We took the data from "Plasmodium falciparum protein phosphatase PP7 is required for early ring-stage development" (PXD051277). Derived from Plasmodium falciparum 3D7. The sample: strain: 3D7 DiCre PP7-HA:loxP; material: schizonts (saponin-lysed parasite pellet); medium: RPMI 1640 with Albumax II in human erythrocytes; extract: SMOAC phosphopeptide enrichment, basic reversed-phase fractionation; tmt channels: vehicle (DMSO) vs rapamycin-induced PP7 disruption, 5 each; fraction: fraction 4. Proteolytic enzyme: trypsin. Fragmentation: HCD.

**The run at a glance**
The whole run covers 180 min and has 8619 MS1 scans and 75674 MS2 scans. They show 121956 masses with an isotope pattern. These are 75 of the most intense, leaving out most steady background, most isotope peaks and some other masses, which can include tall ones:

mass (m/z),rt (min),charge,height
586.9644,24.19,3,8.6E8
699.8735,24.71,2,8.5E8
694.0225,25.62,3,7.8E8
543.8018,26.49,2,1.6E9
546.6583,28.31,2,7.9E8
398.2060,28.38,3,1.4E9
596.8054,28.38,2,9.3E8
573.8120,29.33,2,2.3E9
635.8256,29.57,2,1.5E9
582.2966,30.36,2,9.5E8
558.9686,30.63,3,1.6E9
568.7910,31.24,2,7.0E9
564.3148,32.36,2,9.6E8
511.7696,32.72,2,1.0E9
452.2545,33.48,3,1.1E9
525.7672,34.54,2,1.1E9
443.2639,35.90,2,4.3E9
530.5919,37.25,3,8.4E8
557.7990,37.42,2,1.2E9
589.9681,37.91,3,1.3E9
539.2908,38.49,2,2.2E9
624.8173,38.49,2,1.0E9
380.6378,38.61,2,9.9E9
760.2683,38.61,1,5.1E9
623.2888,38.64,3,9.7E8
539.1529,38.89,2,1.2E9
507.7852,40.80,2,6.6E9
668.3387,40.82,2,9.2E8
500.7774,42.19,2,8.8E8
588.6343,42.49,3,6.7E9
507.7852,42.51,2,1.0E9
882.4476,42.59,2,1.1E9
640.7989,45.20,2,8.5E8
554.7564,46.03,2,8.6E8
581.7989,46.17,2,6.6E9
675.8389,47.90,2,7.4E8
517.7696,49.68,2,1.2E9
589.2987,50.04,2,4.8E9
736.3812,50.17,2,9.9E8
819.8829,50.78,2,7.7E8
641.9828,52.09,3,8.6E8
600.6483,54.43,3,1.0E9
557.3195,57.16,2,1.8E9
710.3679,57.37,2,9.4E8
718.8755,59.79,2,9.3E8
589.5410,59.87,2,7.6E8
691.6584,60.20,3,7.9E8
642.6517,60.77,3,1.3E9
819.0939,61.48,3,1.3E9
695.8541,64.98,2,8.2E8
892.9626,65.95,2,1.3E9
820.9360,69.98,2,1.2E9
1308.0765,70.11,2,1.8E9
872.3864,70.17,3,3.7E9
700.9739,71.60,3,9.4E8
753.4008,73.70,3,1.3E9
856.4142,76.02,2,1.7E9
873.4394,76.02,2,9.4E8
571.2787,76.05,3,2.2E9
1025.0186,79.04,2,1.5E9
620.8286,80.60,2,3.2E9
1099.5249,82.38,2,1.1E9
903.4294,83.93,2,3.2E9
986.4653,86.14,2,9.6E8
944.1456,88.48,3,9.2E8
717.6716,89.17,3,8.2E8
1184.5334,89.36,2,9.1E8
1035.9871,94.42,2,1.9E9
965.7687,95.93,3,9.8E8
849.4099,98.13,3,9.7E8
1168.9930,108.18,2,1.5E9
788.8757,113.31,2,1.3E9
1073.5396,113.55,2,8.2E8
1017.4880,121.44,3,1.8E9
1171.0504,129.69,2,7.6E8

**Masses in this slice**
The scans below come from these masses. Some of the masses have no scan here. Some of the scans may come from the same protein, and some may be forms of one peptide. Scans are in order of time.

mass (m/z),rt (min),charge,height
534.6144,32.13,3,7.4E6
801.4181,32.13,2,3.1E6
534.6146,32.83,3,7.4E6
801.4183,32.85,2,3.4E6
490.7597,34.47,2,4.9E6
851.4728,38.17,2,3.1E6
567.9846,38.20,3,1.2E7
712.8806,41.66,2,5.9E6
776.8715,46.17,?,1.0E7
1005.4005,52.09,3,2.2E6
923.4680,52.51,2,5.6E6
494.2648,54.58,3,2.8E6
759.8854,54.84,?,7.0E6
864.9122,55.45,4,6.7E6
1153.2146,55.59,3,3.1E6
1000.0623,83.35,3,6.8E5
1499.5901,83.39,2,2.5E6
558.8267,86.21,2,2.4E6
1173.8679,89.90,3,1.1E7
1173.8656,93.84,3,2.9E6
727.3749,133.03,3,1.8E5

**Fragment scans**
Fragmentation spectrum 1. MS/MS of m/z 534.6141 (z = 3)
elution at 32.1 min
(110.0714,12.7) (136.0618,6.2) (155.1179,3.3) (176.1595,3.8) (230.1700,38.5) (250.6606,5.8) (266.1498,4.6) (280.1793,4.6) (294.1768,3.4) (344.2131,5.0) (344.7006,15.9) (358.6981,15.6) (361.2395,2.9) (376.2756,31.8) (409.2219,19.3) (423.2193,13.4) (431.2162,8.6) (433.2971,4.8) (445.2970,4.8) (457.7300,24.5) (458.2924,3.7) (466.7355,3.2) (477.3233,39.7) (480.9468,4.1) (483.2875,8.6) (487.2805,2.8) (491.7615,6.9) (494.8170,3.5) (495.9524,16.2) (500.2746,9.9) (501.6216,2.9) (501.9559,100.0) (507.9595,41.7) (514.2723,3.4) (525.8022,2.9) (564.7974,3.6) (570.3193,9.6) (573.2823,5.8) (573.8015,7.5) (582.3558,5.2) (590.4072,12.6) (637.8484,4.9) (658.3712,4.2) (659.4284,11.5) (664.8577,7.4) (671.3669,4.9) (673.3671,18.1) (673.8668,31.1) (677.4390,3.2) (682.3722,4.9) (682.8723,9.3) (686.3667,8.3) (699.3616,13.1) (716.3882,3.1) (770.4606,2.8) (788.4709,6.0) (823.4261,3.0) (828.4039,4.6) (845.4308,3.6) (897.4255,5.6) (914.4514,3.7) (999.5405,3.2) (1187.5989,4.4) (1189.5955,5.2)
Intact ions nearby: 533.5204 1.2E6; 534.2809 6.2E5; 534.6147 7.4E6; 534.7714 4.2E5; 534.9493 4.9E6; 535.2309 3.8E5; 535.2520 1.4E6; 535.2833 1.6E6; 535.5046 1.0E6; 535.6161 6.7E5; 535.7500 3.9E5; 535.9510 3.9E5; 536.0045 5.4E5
Interpreted peaks: {"230.1700": "cleaved tag", "250.6606": "b2 2+", "294.1768": "b3 2+", "344.2131": "b1", "358.6981": "b4 2+", "376.2756": "y1", "423.2193": "b5 2+", "457.7300": "b6-H3PO4 2+", "477.3233": "y2", "483.2875": "b2-NH3", "501.9559": "precursor-H3PO4 3+", "514.2723": "b7-H3PO4 2+", "564.7974": "b8-H3PO4 2+", "570.3193": "b3-NH3", "590.4072": "y3", "659.4284": "y4-H3PO4", "699.3616": "b4-NH3", "716.3882": "b4", "788.4709": "y5-H3PO4", "828.4039": "b5-NH3", "845.4308": "b5", "914.4514": "b6-H3PO4"}
Top hit: [TMT6plex]-NRSEES[Phospho]LTK[TMT6plex] [99%]
From: 60S ribosomal protein L13 (PF3D7_0814000, Q8IAX6)

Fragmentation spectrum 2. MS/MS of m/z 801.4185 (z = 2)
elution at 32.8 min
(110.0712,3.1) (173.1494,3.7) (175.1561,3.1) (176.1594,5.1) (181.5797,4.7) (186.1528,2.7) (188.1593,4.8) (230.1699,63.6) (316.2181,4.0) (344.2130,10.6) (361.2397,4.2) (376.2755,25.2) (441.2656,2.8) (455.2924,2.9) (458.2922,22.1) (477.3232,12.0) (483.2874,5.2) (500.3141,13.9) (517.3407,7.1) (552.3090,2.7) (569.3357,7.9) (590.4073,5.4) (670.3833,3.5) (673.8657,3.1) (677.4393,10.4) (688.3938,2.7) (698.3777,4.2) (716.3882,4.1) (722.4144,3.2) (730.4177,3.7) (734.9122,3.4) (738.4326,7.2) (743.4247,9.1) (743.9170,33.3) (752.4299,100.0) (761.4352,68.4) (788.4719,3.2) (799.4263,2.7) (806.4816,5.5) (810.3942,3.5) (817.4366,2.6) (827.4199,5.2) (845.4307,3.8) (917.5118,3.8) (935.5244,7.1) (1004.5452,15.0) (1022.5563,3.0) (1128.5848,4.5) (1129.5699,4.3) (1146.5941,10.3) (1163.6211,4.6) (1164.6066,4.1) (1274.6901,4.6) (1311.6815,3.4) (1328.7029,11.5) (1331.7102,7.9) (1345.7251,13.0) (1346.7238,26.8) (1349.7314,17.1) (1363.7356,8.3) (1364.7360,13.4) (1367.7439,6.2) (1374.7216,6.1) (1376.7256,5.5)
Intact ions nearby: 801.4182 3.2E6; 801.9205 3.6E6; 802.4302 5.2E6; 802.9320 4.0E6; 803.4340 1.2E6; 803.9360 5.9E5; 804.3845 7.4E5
The same neutral mass as scan 1, at another charge. A modification may sit on another residue here, which would move the fragments between the two sites. Shared peaks include scan 1's b1, y1, y2 and y3.
Interpreted peaks: {"230.1699": "cleaved tag", "316.2181": "a1", "344.2130": "b1", "376.2755": "y1", "477.3232": "y2", "483.2874": "b2-NH3", "500.3141": "b2", "569.3357": "b3-H3PO4", "590.4073": "y3", "677.4393": "y4", "698.3777": "b4-H3PO4", "752.4299": "precursor-H3PO4 2+", "788.4719": "y5-H2O", "806.4816": "y5", "827.4199": "b5-H3PO4", "917.5118": "y6-H2O", "935.5244": "y6", "1004.5452": "y7-H3PO4", "1128.5848": "b8-H3PO4"}
Top hit: [TMT6plex]-NRS[Phospho]EESLTK[TMT6plex] [95%]
From: 60S ribosomal protein L13 (PF3D7_0814000, Q8IAX6)

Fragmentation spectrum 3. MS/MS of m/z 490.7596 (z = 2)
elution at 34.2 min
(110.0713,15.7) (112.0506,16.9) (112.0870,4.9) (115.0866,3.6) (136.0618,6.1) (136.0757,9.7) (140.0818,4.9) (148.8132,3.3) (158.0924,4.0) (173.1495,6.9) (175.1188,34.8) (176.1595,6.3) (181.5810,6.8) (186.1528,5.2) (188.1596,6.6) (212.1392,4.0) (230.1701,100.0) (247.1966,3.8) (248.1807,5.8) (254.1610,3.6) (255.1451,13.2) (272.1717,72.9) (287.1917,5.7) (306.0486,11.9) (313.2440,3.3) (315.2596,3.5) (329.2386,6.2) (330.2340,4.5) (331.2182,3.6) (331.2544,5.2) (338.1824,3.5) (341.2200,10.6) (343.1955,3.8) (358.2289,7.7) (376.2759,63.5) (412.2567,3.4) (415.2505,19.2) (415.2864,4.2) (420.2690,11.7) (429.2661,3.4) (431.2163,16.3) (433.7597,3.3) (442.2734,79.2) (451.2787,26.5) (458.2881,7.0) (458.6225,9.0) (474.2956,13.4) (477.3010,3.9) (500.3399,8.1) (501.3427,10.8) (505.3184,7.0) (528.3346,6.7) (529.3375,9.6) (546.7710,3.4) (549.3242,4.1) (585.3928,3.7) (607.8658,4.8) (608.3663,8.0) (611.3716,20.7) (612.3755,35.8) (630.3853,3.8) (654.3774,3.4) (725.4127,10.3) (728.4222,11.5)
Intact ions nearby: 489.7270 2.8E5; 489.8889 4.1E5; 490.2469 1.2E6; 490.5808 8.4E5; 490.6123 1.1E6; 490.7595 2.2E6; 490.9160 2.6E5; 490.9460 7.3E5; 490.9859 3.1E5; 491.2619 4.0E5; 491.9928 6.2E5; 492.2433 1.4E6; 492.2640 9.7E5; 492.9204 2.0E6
Interpreted peaks: {"112.0870": "immonium R-NH3", "158.0924": "y1-NH3", "175.1188": "y1", "230.1701": "cleaved tag", "254.1610": "y2-H2O", "255.1451": "y2-NH3", "272.1717": "y2", "287.1917": "b1", "330.2340": "a2", "358.2289": "b2", "415.2505": "b3", "500.3399": "a4", "528.3346": "b4", "611.3716": "b5-H3PO4"}
Top hit: [TMT6plex]-GAGLT[Phospho]PR [99%]
From: 60S ribosomal protein L13 (PF3D7_0814000, Q8IAX6)

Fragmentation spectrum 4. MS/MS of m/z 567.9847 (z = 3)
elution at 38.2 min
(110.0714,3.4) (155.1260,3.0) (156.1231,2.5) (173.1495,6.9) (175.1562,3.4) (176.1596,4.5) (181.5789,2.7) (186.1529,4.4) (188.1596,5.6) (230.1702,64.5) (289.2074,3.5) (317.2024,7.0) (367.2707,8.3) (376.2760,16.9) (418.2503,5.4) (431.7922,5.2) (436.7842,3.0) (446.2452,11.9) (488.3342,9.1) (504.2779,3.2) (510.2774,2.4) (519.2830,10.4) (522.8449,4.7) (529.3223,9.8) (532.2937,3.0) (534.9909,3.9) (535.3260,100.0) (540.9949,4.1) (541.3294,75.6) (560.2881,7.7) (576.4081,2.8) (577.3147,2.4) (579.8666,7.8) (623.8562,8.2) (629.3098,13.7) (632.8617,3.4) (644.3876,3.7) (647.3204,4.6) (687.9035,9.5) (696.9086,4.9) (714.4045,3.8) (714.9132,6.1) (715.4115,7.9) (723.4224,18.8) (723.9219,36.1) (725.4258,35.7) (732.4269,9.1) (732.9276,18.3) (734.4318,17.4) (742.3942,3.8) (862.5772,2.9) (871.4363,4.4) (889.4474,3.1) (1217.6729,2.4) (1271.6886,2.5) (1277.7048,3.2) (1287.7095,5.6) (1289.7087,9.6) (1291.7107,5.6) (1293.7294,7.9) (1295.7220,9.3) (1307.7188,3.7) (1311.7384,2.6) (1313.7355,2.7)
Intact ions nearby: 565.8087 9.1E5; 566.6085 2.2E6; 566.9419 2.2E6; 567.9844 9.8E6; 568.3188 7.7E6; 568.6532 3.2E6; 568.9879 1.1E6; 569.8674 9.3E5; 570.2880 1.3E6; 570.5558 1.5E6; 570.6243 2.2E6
Interpreted peaks: {"230.1702": "cleaved tag", "289.2074": "a1", "317.2024": "b1", "367.2707": "y2 2+", "376.2760": "y1", "418.2503": "a2", "431.7922": "y3 2+", "446.2452": "b2", "488.3342": "y4 2+", "522.8449": "y5-H3PO4 2+", "532.2937": "a3", "535.3260": "precursor-H3PO4 3+", "560.2881": "b3", "579.8666": "y6-H3PO4 2+", "629.3098": "b4-H3PO4", "644.3876": "y7-H3PO4 2+", "742.3942": "b5-H3PO4", "862.5772": "y3", "871.4363": "b6-H3PO4"}
Top hit: [TMT6plex]-SENS[Phospho]IEK[TMT6plex]K[TMT6plex] [99%]
From: U2 snRNA/tRNA pseudouridine synthase, putative (PF3D7_1035000, Q8IJ59)

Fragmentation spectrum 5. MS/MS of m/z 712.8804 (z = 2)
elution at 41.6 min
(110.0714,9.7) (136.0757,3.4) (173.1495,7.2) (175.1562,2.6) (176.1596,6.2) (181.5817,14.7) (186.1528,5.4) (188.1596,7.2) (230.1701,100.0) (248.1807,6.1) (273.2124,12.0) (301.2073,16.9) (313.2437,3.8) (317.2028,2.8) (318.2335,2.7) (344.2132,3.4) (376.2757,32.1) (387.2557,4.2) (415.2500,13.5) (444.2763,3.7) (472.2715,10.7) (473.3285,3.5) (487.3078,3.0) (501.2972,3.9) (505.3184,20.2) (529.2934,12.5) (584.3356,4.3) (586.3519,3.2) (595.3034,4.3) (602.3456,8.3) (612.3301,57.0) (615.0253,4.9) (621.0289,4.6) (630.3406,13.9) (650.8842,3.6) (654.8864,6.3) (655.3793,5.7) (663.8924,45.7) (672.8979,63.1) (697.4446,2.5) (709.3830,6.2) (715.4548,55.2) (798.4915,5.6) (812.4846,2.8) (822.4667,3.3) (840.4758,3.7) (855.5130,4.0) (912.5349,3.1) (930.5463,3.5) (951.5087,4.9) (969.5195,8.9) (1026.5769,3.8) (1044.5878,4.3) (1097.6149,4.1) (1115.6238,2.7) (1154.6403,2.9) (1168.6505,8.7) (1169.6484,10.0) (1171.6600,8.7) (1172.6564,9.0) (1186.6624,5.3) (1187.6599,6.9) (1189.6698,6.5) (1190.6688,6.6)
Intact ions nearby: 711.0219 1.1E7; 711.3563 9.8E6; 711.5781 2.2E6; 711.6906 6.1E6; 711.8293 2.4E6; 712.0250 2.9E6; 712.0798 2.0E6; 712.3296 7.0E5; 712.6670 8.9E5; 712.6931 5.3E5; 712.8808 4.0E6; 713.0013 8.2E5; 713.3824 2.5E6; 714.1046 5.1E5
Interpreted peaks: {"230.1701": "cleaved tag", "273.2124": "a1", "301.2073": "b1", "376.2757": "y1", "387.2557": "a2", "415.2500": "b2", "444.2763": "a3", "472.2715": "b3", "487.3078": "y2-H2O", "501.2972": "a4", "505.3184": "y2", "529.2934": "b4", "612.3301": "b5-H3PO4", "663.8924": "precursor-H3PO4 2+", "697.4446": "y4-H2O", "709.3830": "b6-H3PO4", "715.4548": "y4", "798.4915": "y5-H3PO4", "822.4667": "b7-H3PO4", "855.5130": "y6-H3PO4", "912.5349": "y7-H3PO4", "951.5087": "b8-H3PO4", "1026.5769": "y8-H3PO4"}
Top hit: [TMT6plex]-ANGGT[Phospho]PIEK[TMT6plex] [99%]
From: 60S ribosomal protein L13 (PF3D7_0814000, Q8IAX6)

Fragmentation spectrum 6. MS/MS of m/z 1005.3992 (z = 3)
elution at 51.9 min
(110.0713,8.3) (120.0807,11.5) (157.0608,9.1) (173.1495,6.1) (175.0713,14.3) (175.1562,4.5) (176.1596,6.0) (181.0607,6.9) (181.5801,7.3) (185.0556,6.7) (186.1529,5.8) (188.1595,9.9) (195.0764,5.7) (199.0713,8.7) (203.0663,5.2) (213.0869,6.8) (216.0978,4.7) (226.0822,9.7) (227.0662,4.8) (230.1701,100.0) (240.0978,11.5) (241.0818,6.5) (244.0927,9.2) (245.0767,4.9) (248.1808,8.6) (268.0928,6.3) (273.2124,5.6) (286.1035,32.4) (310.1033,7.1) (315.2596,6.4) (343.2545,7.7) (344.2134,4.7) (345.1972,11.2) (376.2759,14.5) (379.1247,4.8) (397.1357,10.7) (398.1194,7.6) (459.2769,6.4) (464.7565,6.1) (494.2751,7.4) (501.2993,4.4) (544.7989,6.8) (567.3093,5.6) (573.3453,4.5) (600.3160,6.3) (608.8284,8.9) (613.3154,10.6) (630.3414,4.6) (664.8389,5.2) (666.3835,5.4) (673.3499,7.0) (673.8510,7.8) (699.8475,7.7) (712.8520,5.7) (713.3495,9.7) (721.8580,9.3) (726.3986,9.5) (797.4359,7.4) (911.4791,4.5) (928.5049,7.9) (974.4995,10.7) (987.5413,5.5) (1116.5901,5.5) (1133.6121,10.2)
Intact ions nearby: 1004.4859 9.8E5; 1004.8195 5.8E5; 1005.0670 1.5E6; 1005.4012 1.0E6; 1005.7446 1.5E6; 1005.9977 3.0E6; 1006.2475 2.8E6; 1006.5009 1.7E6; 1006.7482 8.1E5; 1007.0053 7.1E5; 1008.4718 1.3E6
Interpreted peaks: {"120.0807": "immonium F", "175.0713": "y2-H3PO4", "230.1701": "cleaved tag", "345.1972": "b1", "464.7565": "b6 2+", "501.2993": "b2", "613.3154": "b3-NH3", "630.3414": "b3", "726.3986": "b4-NH3", "797.4359": "b5-NH3", "911.4791": "b6-NH3", "928.5049": "b6", "1116.5901": "b8"}
Top hit: [TMT6plex]-DRELANSTM[Oxidation]ENFNENDDENEES[Phospho]S [85%]
From: U2 small nuclear ribonucleoprotein A', putative (PF3D7_1369700, C0H5L8)

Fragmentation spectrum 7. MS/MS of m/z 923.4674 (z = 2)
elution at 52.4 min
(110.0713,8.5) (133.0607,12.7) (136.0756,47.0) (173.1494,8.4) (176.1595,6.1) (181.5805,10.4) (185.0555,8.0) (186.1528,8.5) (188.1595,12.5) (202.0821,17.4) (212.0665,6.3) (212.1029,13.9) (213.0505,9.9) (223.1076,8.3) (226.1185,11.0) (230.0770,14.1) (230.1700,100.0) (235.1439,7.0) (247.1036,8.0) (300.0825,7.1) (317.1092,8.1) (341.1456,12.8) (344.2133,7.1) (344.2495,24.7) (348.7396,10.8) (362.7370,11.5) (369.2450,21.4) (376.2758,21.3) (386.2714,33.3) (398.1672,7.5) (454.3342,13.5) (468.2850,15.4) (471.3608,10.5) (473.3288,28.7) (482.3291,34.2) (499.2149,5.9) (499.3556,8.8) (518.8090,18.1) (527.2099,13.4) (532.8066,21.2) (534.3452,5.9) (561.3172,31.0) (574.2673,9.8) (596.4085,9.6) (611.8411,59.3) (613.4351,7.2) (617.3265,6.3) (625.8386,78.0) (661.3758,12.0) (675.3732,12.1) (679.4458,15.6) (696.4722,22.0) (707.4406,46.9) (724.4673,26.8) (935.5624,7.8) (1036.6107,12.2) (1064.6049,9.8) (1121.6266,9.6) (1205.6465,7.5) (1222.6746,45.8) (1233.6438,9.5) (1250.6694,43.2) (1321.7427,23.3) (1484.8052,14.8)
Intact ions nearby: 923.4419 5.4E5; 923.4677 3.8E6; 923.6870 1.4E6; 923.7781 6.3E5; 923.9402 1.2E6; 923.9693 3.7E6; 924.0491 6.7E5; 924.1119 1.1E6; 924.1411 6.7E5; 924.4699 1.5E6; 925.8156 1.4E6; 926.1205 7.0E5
Interpreted peaks: {"133.0607": "y1", "136.0756": "immonium Y", "202.0821": "SN internal", "212.1029": "PN internal", "226.1185": "PQ internal", "230.0770": "y2-NH3", "230.1700": "cleaved tag", "247.1036": "y2", "317.1092": "y3-NH3", "341.1456": "PNE internal", "386.2714": "b1", "398.1672": "PNEG internal", "471.3608": "a2", "482.3291": "b2-NH3", "499.3556": "b2", "527.2099": "PNEGE internal", "532.8066": "b7 2+", "561.3172": "b8 2+", "596.4085": "b3", "617.3265": "b9-NH3 2+", "625.8386": "b9 2+", "675.3732": "b10 2+", "696.4722": "a4", "707.4406": "b4-NH3", "724.4673": "b4", "935.5624": "b6", "1036.6107": "a7", "1064.6049": "b7", "1121.6266": "b8", "1222.6746": "a9", "1233.6438": "b9-NH3", "1250.6694": "b9"}
Top hit: [TMT6plex]-RLPQPNEGEVYSNN [99%]
From: Ubiquitin-conjugating enzyme E2, putative (PF3D7_0305700, O97241)

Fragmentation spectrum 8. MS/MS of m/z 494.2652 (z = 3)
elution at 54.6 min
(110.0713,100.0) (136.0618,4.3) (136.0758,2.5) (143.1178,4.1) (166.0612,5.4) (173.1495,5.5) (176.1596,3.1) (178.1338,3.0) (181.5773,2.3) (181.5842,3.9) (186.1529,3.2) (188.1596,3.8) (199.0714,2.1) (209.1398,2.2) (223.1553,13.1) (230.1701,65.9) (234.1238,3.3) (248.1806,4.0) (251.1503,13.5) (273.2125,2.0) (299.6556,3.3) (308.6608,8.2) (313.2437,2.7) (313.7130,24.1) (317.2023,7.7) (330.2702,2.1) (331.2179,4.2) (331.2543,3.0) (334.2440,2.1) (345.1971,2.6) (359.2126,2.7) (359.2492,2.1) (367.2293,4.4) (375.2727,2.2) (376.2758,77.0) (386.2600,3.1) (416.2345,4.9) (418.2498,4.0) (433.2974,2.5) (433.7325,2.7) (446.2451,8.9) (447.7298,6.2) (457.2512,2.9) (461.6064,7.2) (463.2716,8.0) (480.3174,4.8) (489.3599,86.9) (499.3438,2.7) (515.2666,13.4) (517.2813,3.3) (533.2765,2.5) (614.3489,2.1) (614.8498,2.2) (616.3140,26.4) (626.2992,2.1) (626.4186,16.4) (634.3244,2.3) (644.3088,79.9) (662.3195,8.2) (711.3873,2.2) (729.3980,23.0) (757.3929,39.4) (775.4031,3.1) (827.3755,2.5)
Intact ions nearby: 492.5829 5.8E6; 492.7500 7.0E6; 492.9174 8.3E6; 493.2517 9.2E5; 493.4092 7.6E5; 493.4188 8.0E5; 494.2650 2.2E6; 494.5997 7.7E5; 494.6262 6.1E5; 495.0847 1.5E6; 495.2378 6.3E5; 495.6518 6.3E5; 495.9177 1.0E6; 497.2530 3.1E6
Interpreted peaks: {"110.0713": "immonium H", "223.1553": "IH-CO internal", "230.1701": "cleaved tag", "251.1503": "IH internal", "313.7130": "y3 2+", "317.2023": "b1", "359.2492": "y1-NH3", "376.2758": "y1", "418.2498": "a2", "446.2451": "b2", "447.7298": "b6-H3PO4 2+", "461.6064": "precursor-H3PO4 3+", "489.3599": "y2", "515.2666": "b3-H3PO4", "626.4186": "y3", "644.3088": "b4-H3PO4", "757.3929": "b5-H3PO4"}
Top hit: [TMT6plex]-SES[Phospho]EIHLK[TMT6plex] [99%]
From: Uncharacterized protein (PF3D7_0603900, C6KSN7)

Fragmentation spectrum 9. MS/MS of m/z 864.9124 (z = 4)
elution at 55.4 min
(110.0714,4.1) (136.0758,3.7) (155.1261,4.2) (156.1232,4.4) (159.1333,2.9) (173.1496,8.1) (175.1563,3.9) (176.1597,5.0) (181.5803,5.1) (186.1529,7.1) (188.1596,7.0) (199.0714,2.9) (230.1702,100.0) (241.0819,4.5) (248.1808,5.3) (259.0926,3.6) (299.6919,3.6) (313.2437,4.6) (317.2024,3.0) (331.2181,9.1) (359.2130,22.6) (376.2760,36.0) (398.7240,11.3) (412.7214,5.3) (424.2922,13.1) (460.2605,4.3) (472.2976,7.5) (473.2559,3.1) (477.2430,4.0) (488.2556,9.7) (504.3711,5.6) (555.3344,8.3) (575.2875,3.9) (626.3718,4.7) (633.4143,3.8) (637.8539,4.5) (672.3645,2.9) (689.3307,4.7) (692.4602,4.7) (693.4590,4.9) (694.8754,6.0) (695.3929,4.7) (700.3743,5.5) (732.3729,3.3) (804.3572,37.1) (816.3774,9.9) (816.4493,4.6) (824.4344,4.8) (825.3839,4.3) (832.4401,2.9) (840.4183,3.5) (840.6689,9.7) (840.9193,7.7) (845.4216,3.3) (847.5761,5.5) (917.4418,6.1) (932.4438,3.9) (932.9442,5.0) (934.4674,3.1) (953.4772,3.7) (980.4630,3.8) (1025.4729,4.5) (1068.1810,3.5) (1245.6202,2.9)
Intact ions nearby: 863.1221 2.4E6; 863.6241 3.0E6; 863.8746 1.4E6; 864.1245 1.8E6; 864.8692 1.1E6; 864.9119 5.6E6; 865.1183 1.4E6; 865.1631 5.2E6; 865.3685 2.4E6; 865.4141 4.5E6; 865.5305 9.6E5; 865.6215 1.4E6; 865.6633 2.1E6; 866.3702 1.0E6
Interpreted peaks: {"136.0758": "immonium Y", "230.1702": "cleaved tag", "331.2181": "a1", "359.2130": "b1", "376.2760": "y1", "424.2922": "y3 2+", "460.2605": "a2", "488.2556": "b2", "575.2875": "b3", "637.8539": "b7 2+", "672.3645": "b8-H3PO4 2+", "689.3307": "b4", "700.3743": "y7 2+", "804.3572": "b5", "840.4183": "precursor-H3PO4 4+", "840.6689": "precursor-H3PO4 4+ M+1", "840.9193": "precursor-H3PO4 4+ M+2", "847.5761": "y3", "917.4418": "b6", "980.4630": "b13-H3PO4 2+"}
Top hit: [TMT6plex]-EESNDIK[TMT6plex]S[Phospho]EEENDYNC[Carbamidomethyl]DNK[TMT6plex]K[TMT6plex] [99%]
From: WW domain-containing protein (PF3D7_1111200, Q8IIQ0)

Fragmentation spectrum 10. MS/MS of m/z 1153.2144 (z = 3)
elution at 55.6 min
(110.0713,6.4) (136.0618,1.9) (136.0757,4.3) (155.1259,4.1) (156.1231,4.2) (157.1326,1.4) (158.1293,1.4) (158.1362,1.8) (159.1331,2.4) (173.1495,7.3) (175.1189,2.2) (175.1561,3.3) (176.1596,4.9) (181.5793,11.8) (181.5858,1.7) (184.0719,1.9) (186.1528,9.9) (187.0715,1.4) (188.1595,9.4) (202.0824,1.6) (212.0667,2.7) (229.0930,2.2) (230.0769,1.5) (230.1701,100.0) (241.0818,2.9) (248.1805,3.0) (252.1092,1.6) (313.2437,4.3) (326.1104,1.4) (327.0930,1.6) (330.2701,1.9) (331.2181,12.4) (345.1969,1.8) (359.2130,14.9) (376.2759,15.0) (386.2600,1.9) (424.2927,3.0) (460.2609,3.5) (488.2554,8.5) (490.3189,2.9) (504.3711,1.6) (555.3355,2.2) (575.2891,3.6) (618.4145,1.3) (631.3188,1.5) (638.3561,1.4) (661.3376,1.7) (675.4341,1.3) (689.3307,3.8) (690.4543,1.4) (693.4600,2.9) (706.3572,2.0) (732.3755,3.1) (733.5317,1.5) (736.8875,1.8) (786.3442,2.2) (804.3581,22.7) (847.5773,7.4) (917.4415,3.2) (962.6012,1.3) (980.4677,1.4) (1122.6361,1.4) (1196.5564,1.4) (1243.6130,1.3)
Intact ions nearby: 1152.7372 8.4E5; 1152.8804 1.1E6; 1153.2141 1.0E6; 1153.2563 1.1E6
Interpreted peaks: {"136.0757": "immonium Y", "230.1701": "cleaved tag", "331.2181": "a1", "359.2130": "b1", "376.2759": "y1", "424.2927": "y3 2+", "460.2609": "a2", "488.2554": "b2", "575.2891": "b3", "661.3376": "a4", "689.3307": "b4", "733.5317": "y2", "736.8875": "b9-H3PO4 2+", "786.3442": "b5-H2O", "804.3581": "b5", "847.5773": "y3", "917.4415": "b6", "962.6012": "y4", "980.4677": "b13-H3PO4 2+", "1122.6361": "y5"}
Top hit: [TMT6plex]-EESNDIK[TMT6plex]S[Phospho]EEENDYNC[Carbamidomethyl]DNK[TMT6plex]K[TMT6plex] picked at isotope +1 [95%]
From: WW domain-containing protein (PF3D7_1111200, Q8IIQ0)

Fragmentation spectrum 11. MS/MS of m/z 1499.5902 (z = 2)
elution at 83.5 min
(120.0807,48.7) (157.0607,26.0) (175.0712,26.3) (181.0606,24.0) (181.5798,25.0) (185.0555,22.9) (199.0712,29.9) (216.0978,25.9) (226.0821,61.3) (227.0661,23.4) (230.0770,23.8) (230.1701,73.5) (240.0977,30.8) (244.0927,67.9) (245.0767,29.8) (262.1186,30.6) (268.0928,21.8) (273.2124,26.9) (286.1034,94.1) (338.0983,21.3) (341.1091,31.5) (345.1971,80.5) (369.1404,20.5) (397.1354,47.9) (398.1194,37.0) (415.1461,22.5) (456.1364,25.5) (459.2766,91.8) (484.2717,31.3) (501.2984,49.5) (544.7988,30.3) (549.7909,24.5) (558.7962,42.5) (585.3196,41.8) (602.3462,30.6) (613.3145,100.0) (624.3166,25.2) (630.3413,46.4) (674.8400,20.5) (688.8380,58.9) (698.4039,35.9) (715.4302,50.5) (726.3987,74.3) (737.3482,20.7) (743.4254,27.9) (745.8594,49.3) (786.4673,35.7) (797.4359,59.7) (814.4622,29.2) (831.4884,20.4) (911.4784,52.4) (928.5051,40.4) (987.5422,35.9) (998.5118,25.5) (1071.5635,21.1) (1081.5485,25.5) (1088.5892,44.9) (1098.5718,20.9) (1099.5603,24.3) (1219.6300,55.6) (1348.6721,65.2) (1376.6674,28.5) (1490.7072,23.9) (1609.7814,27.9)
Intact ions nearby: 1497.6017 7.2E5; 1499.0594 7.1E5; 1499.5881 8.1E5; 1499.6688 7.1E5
Relative to scan 6, this peptide measures about 16.01 Da lighter. The peaks in common include scan 6's b1, b2, b3 and b6.
Interpreted peaks: {"120.0807": "immonium F", "175.0712": "y2-H3PO4", "230.1701": "cleaved tag", "345.1971": "b1", "484.2717": "b2-NH3", "501.2984": "b2", "602.3462": "a3", "613.3145": "b3-NH3", "630.3413": "b3", "715.4302": "a4", "726.3987": "b4-NH3", "737.3482": "b11-NH3 2+", "743.4254": "b4", "745.8594": "b11 2+", "786.4673": "a5", "797.4359": "b5-NH3", "814.4622": "b5", "911.4784": "b6-NH3", "928.5051": "b6", "998.5118": "b7-NH3", "1098.5718": "b8-H2O", "1099.5603": "b8-NH3", "1348.6721": "a10", "1376.6674": "b10", "1490.7072": "b11"}
Top hit: [TMT6plex]-DRELANSTMENFNENDDENEES[Phospho]S [90%]
From: U2 small nuclear ribonucleoprotein A', putative (PF3D7_1369700, C0H5L8)

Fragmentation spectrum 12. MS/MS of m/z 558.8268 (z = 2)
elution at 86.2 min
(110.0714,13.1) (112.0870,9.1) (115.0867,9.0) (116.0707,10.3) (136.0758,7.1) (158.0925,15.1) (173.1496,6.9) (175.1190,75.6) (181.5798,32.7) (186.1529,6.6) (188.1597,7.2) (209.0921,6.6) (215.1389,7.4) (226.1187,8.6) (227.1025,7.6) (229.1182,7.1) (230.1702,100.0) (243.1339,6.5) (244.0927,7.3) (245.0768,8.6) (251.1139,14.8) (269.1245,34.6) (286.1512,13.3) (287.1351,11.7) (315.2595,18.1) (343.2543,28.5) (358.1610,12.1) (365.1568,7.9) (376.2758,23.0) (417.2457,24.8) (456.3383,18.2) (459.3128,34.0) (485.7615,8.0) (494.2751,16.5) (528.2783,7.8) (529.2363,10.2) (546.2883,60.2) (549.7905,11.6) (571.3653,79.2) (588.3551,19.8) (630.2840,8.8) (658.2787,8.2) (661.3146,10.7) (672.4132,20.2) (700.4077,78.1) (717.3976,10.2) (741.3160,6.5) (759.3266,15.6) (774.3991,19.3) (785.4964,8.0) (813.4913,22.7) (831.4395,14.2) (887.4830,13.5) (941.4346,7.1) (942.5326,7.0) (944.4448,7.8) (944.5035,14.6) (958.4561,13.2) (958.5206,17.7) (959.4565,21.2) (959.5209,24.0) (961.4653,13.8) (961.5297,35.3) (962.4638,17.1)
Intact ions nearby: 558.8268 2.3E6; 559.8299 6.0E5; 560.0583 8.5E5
Interpreted peaks: {"112.0870": "immonium R-NH3", "158.0925": "y1-NH3", "175.1190": "y1", "215.1389": "EL-CO internal", "229.1182": "LD internal", "230.1702": "cleaved tag", "243.1339": "EL internal", "245.0768": "DE internal", "286.1512": "y2-H2O", "287.1351": "y2-NH3", "315.2595": "a1", "343.2543": "b1", "358.1610": "LDE internal", "417.2457": "y3", "456.3383": "b2", "528.2783": "y4-H2O", "546.2883": "y4", "571.3653": "b3", "661.3146": "y5", "672.4132": "a4", "700.4077": "b4", "774.3991": "y6", "785.4964": "a5", "813.4913": "b5", "942.5326": "b6"}
Top hit: [TMT6plex]-LLDELER [65%]; or [TMT6plex]-IIDEIER [35%]
I/L variants: identical fragment masses.
From: Ubiquitin-conjugating enzyme E2, putative (PF3D7_0305700, O97241)

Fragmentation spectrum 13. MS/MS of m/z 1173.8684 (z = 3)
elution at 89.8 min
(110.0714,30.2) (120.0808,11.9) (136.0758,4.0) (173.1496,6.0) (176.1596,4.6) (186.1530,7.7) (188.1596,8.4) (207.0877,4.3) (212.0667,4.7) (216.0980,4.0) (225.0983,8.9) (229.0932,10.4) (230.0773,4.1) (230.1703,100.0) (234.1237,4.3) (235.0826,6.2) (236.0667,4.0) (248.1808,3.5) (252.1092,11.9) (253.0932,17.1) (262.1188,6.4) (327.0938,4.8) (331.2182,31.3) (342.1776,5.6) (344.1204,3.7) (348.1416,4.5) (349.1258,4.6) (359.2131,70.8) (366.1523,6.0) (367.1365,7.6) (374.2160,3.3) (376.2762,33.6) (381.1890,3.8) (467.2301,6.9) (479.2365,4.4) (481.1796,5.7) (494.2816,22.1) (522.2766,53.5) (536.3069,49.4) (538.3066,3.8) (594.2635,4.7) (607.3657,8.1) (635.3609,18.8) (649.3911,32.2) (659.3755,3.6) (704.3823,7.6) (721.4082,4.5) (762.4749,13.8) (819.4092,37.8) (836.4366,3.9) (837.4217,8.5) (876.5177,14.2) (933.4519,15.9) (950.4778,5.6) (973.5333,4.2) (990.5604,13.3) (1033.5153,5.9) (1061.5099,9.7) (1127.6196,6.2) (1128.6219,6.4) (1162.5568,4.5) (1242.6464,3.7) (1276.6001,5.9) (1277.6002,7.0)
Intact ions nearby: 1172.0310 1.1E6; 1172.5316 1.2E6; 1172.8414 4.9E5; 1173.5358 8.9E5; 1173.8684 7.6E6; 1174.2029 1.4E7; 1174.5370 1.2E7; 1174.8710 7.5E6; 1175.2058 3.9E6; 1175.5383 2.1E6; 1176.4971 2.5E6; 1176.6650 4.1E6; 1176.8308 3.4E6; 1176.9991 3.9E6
Interpreted peaks: {"110.0714": "immonium H", "120.0808": "immonium F", "136.0758": "immonium Y", "216.0980": "TN internal", "225.0983": "DH-CO internal", "229.0932": "NN internal", "230.0773": "DN internal", "230.1703": "cleaved tag", "234.1237": "NF-CO internal", "252.1092": "HN internal", "253.0932": "DH internal", "262.1188": "NF internal", "331.2182": "a1", "342.1776": "NNL internal", "344.1204": "NND internal", "359.2131": "b1", "366.1523": "HNN internal", "367.1365": "DHN internal", "376.2762": "y1", "479.2365": "HNNL internal", "481.1796": "DHNN internal", "494.2816": "a2", "522.2766": "b2", "536.3069": "y2", "607.3657": "a3", "635.3609": "b3", "649.3911": "y3", "704.3823": "b4-H3PO4", "762.4749": "y4", "819.4092": "b5-H3PO4", "876.5177": "y5", "933.4519": "b6-H3PO4", "973.5333": "y6-NH3", "990.5604": "y6", "1061.5099": "b7-H3PO4", "1127.6196": "y7", "1128.6219": "y7 M+1", "1162.5568": "b8-H3PO4", "1242.6464": "y8", "1276.6001": "b9-H3PO4", "1277.6002": "b9-H3PO4 M+1"}
Top hit: [TMT6plex]-EYIS[Phospho]DNQTNFNNDQEGVDHNNLLC[Carbamidomethyl]K[TMT6plex] [90%]; or [TMT6plex]-EYISDNQT[Phospho]NFNNDQEGVDHNNLLC[Carbamidomethyl]K[TMT6plex] [10%]
The fragments leave the site open.
From: WW domain-containing protein (PF3D7_1111200, Q8IIQ0)

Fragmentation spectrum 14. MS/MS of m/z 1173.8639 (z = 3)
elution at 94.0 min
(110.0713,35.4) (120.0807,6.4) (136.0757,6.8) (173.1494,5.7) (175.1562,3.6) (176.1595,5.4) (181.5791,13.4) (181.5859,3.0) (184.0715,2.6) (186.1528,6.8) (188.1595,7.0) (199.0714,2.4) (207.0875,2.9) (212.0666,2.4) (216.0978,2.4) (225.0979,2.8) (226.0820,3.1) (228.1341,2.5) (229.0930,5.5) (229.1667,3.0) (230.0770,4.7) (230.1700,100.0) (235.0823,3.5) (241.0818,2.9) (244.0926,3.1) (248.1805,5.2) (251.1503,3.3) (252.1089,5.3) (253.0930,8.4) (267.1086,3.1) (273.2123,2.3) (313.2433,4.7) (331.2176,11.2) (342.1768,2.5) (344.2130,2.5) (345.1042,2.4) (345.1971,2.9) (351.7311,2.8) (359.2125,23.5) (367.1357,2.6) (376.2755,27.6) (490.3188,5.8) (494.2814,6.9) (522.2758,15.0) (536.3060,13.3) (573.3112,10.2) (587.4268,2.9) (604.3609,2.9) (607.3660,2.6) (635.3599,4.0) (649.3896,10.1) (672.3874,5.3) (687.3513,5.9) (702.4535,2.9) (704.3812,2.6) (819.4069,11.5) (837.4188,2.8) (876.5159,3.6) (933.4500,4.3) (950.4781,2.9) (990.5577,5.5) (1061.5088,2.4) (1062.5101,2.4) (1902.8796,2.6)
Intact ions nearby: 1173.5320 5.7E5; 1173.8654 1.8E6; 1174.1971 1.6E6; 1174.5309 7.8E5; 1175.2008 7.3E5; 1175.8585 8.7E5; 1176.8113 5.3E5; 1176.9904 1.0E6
The same precursor as scan 13, but 4 min later. Recurring here: scan 13's b1, b2, b3, y1, y2, y3, y5 and y6.
Interpreted peaks: {"110.0713": "immonium H", "120.0807": "immonium F", "136.0757": "immonium Y", "216.0978": "TN internal", "225.0979": "DH-CO internal", "228.1341": "NL internal", "229.0930": "NN internal", "230.0770": "DN internal", "230.1700": "cleaved tag", "244.0926": "DQ internal", "252.1089": "HN internal", "253.0930": "DH internal", "331.2176": "a1", "342.1768": "NNL internal", "359.2125": "b1", "367.1357": "DHN internal", "376.2755": "y1", "494.2814": "a2", "522.2758": "b2", "536.3060": "y2", "607.3660": "a3", "635.3599": "b3", "649.3896": "y3", "704.3812": "b4-H3PO4", "819.4069": "b5-H3PO4", "876.5159": "y5", "933.4500": "b6-H3PO4", "990.5577": "y6", "1061.5088": "b7-H3PO4", "1062.5101": "b7-H3PO4 M+1"}
Top hit: [TMT6plex]-EYIS[Phospho]DNQTNFNNDQEGVDHNNLLC[Carbamidomethyl]K[TMT6plex] [60%]; or [TMT6plex]-EYISDNQT[Phospho]NFNNDQEGVDHNNLLC[Carbamidomethyl]K[TMT6plex] [35%]
The fragments leave the site open.
From: WW domain-containing protein (PF3D7_1111200, Q8IIQ0)

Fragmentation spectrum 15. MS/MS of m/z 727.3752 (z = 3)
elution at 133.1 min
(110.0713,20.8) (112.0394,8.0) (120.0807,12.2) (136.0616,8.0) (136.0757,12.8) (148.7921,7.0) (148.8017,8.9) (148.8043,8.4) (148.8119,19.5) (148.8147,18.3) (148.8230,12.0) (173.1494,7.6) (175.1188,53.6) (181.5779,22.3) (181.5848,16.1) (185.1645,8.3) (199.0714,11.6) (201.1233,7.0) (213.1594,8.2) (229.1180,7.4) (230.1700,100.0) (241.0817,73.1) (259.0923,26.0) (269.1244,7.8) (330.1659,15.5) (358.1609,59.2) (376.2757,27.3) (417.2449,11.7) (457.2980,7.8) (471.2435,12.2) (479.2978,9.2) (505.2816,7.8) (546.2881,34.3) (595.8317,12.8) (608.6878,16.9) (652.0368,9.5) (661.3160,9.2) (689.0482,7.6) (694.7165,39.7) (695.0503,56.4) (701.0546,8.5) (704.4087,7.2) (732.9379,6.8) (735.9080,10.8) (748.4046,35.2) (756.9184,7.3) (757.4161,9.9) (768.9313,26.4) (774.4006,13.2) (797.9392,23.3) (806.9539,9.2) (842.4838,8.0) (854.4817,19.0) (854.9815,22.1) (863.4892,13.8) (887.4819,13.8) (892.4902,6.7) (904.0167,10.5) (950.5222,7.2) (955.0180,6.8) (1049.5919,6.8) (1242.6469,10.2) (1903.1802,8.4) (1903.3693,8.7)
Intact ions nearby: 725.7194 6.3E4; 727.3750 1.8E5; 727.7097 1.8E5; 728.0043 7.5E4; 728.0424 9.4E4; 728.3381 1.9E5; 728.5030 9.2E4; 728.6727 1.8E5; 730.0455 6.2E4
Interpreted peaks: {"120.0807": "immonium F", "175.1188": "y1", "241.0817": "b2-H2O", "259.0923": "b2", "330.1659": "a3", "358.1609": "b3", "417.2449": "y3", "471.2435": "b4", "546.2881": "y4", "595.8317": "y9 2+", "661.3160": "y5", "694.7165": "precursor-H3PO4 3+", "695.0503": "precursor-H3PO4 3+ M+1", "756.9184": "y12-H3PO4 2+", "757.4161": "y12-H3PO4 2+ M+1", "768.9313": "b13-H3PO4 2+", "774.4006": "y6", "887.4819": "y7", "892.4902": "b8-H3PO4"}
Top hit: [Acetyl]-SEVIVPRS[Phospho]FRLLDELER [99%]
From: Ubiquitin-conjugating enzyme E2, putative (PF3D7_0305700, O97241)

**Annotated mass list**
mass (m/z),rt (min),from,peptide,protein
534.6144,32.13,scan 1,[TMT6plex]-NRSEES[Phospho]LTK[TMT6plex],60S ribosomal protein L13 (Q8IAX6)
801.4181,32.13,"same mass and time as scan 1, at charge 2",[TMT6plex]-NRSEES[Phospho]LTK[TMT6plex],60S ribosomal protein L13 (Q8IAX6)
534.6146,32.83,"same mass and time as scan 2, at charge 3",[TMT6plex]-NRS[Phospho]EESLTK[TMT6plex],60S ribosomal protein L13 (Q8IAX6)
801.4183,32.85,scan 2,[TMT6plex]-NRS[Phospho]EESLTK[TMT6plex],60S ribosomal protein L13 (Q8IAX6)
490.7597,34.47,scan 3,[TMT6plex]-GAGLT[Phospho]PR,60S ribosomal protein L13 (Q8IAX6)
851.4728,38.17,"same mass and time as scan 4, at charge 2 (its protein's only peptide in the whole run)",[TMT6plex]-SENS[Phospho]IEK[TMT6plex]K[TMT6plex],"U2 snRNA/tRNA pseudouridine synthase, putative (Q8IJ59) (rests on one peptide)"
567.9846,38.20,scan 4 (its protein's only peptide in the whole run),[TMT6plex]-SENS[Phospho]IEK[TMT6plex]K[TMT6plex],"U2 snRNA/tRNA pseudouridine synthase, putative (Q8IJ59) (rests on one peptide)"
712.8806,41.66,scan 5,[TMT6plex]-ANGGT[Phospho]PIEK[TMT6plex],60S ribosomal protein L13 (Q8IAX6)
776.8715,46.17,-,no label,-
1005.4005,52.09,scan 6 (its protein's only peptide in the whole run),[TMT6plex]-DRELANSTM[Oxidation]ENFNENDDENEES[Phospho]S,"U2 small nuclear ribonucleoprotein A', putative (C0H5L8) (rests on one peptide)"
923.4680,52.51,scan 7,[TMT6plex]-RLPQPNEGEVYSNN,"Ubiquitin-conjugating enzyme E2, putative (O97241)"
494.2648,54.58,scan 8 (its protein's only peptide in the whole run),[TMT6plex]-SES[Phospho]EIHLK[TMT6plex],Uncharacterized protein (C6KSN7) (rests on one peptide)
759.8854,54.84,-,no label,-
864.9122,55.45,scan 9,[TMT6plex]-EESNDIK[TMT6plex]S[Phospho]EEENDYNC[Carbamidomethyl]DNK[TMT6plex]K[TMT6plex],WW domain-containing protein (Q8IIQ0)
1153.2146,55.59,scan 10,[TMT6plex]-EESNDIK[TMT6plex]S[Phospho]EEENDYNC[Carbamidomethyl]DNK[TMT6plex]K[TMT6plex] picked at isotope +1,WW domain-containing protein (Q8IIQ0)
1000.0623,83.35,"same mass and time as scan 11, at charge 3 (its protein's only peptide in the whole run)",[TMT6plex]-DRELANSTMENFNENDDENEES[Phospho]S,"U2 small nuclear ribonucleoprotein A', putative (C0H5L8) (rests on one peptide)"
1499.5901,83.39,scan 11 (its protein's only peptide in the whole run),[TMT6plex]-DRELANSTMENFNENDDENEES[Phospho]S,"U2 small nuclear ribonucleoprotein A', putative (C0H5L8) (rests on one peptide)"
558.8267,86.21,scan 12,[TMT6plex]-LLDELER (I or L uncertain),"Ubiquitin-conjugating enzyme E2, putative (O97241)"
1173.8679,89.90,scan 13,[TMT6plex]-EYIS[Phospho]DNQTNFNNDQEGVDHNNLLC[Carbamidomethyl]K[TMT6plex] (site uncertain),WW domain-containing protein (Q8IIQ0)
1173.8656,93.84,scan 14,[TMT6plex]-EYIS[Phospho]DNQTNFNNDQEGVDHNNLLC[Carbamidomethyl]K[TMT6plex] (site uncertain),WW domain-containing protein (Q8IIQ0)
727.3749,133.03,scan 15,[Acetyl]-SEVIVPRS[Phospho]FRLLDELER,"Ubiquitin-conjugating enzyme E2, putative (O97241)"

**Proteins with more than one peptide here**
- Scans 1, 2, 3 and 5: 3 peptides of 60S ribosomal protein L13 (PF3D7_0814000, Q8IAX6). These scans cover residues 44-52, 81-87 and 102-110 of its 215 residues.
- Scans 7, 12 and 15: 3 peptides of Ubiquitin-conjugating enzyme E2, putative (PF3D7_0305700, O97241). These scans cover residues 2-18 and 129-142 of its 142 residues.
- Scans 9, 10, 13 and 14: 2 peptides of WW domain-containing protein (PF3D7_1111200, Q8IIQ0). These scans cover residues 26-50 and 130-149 of its 594 residues.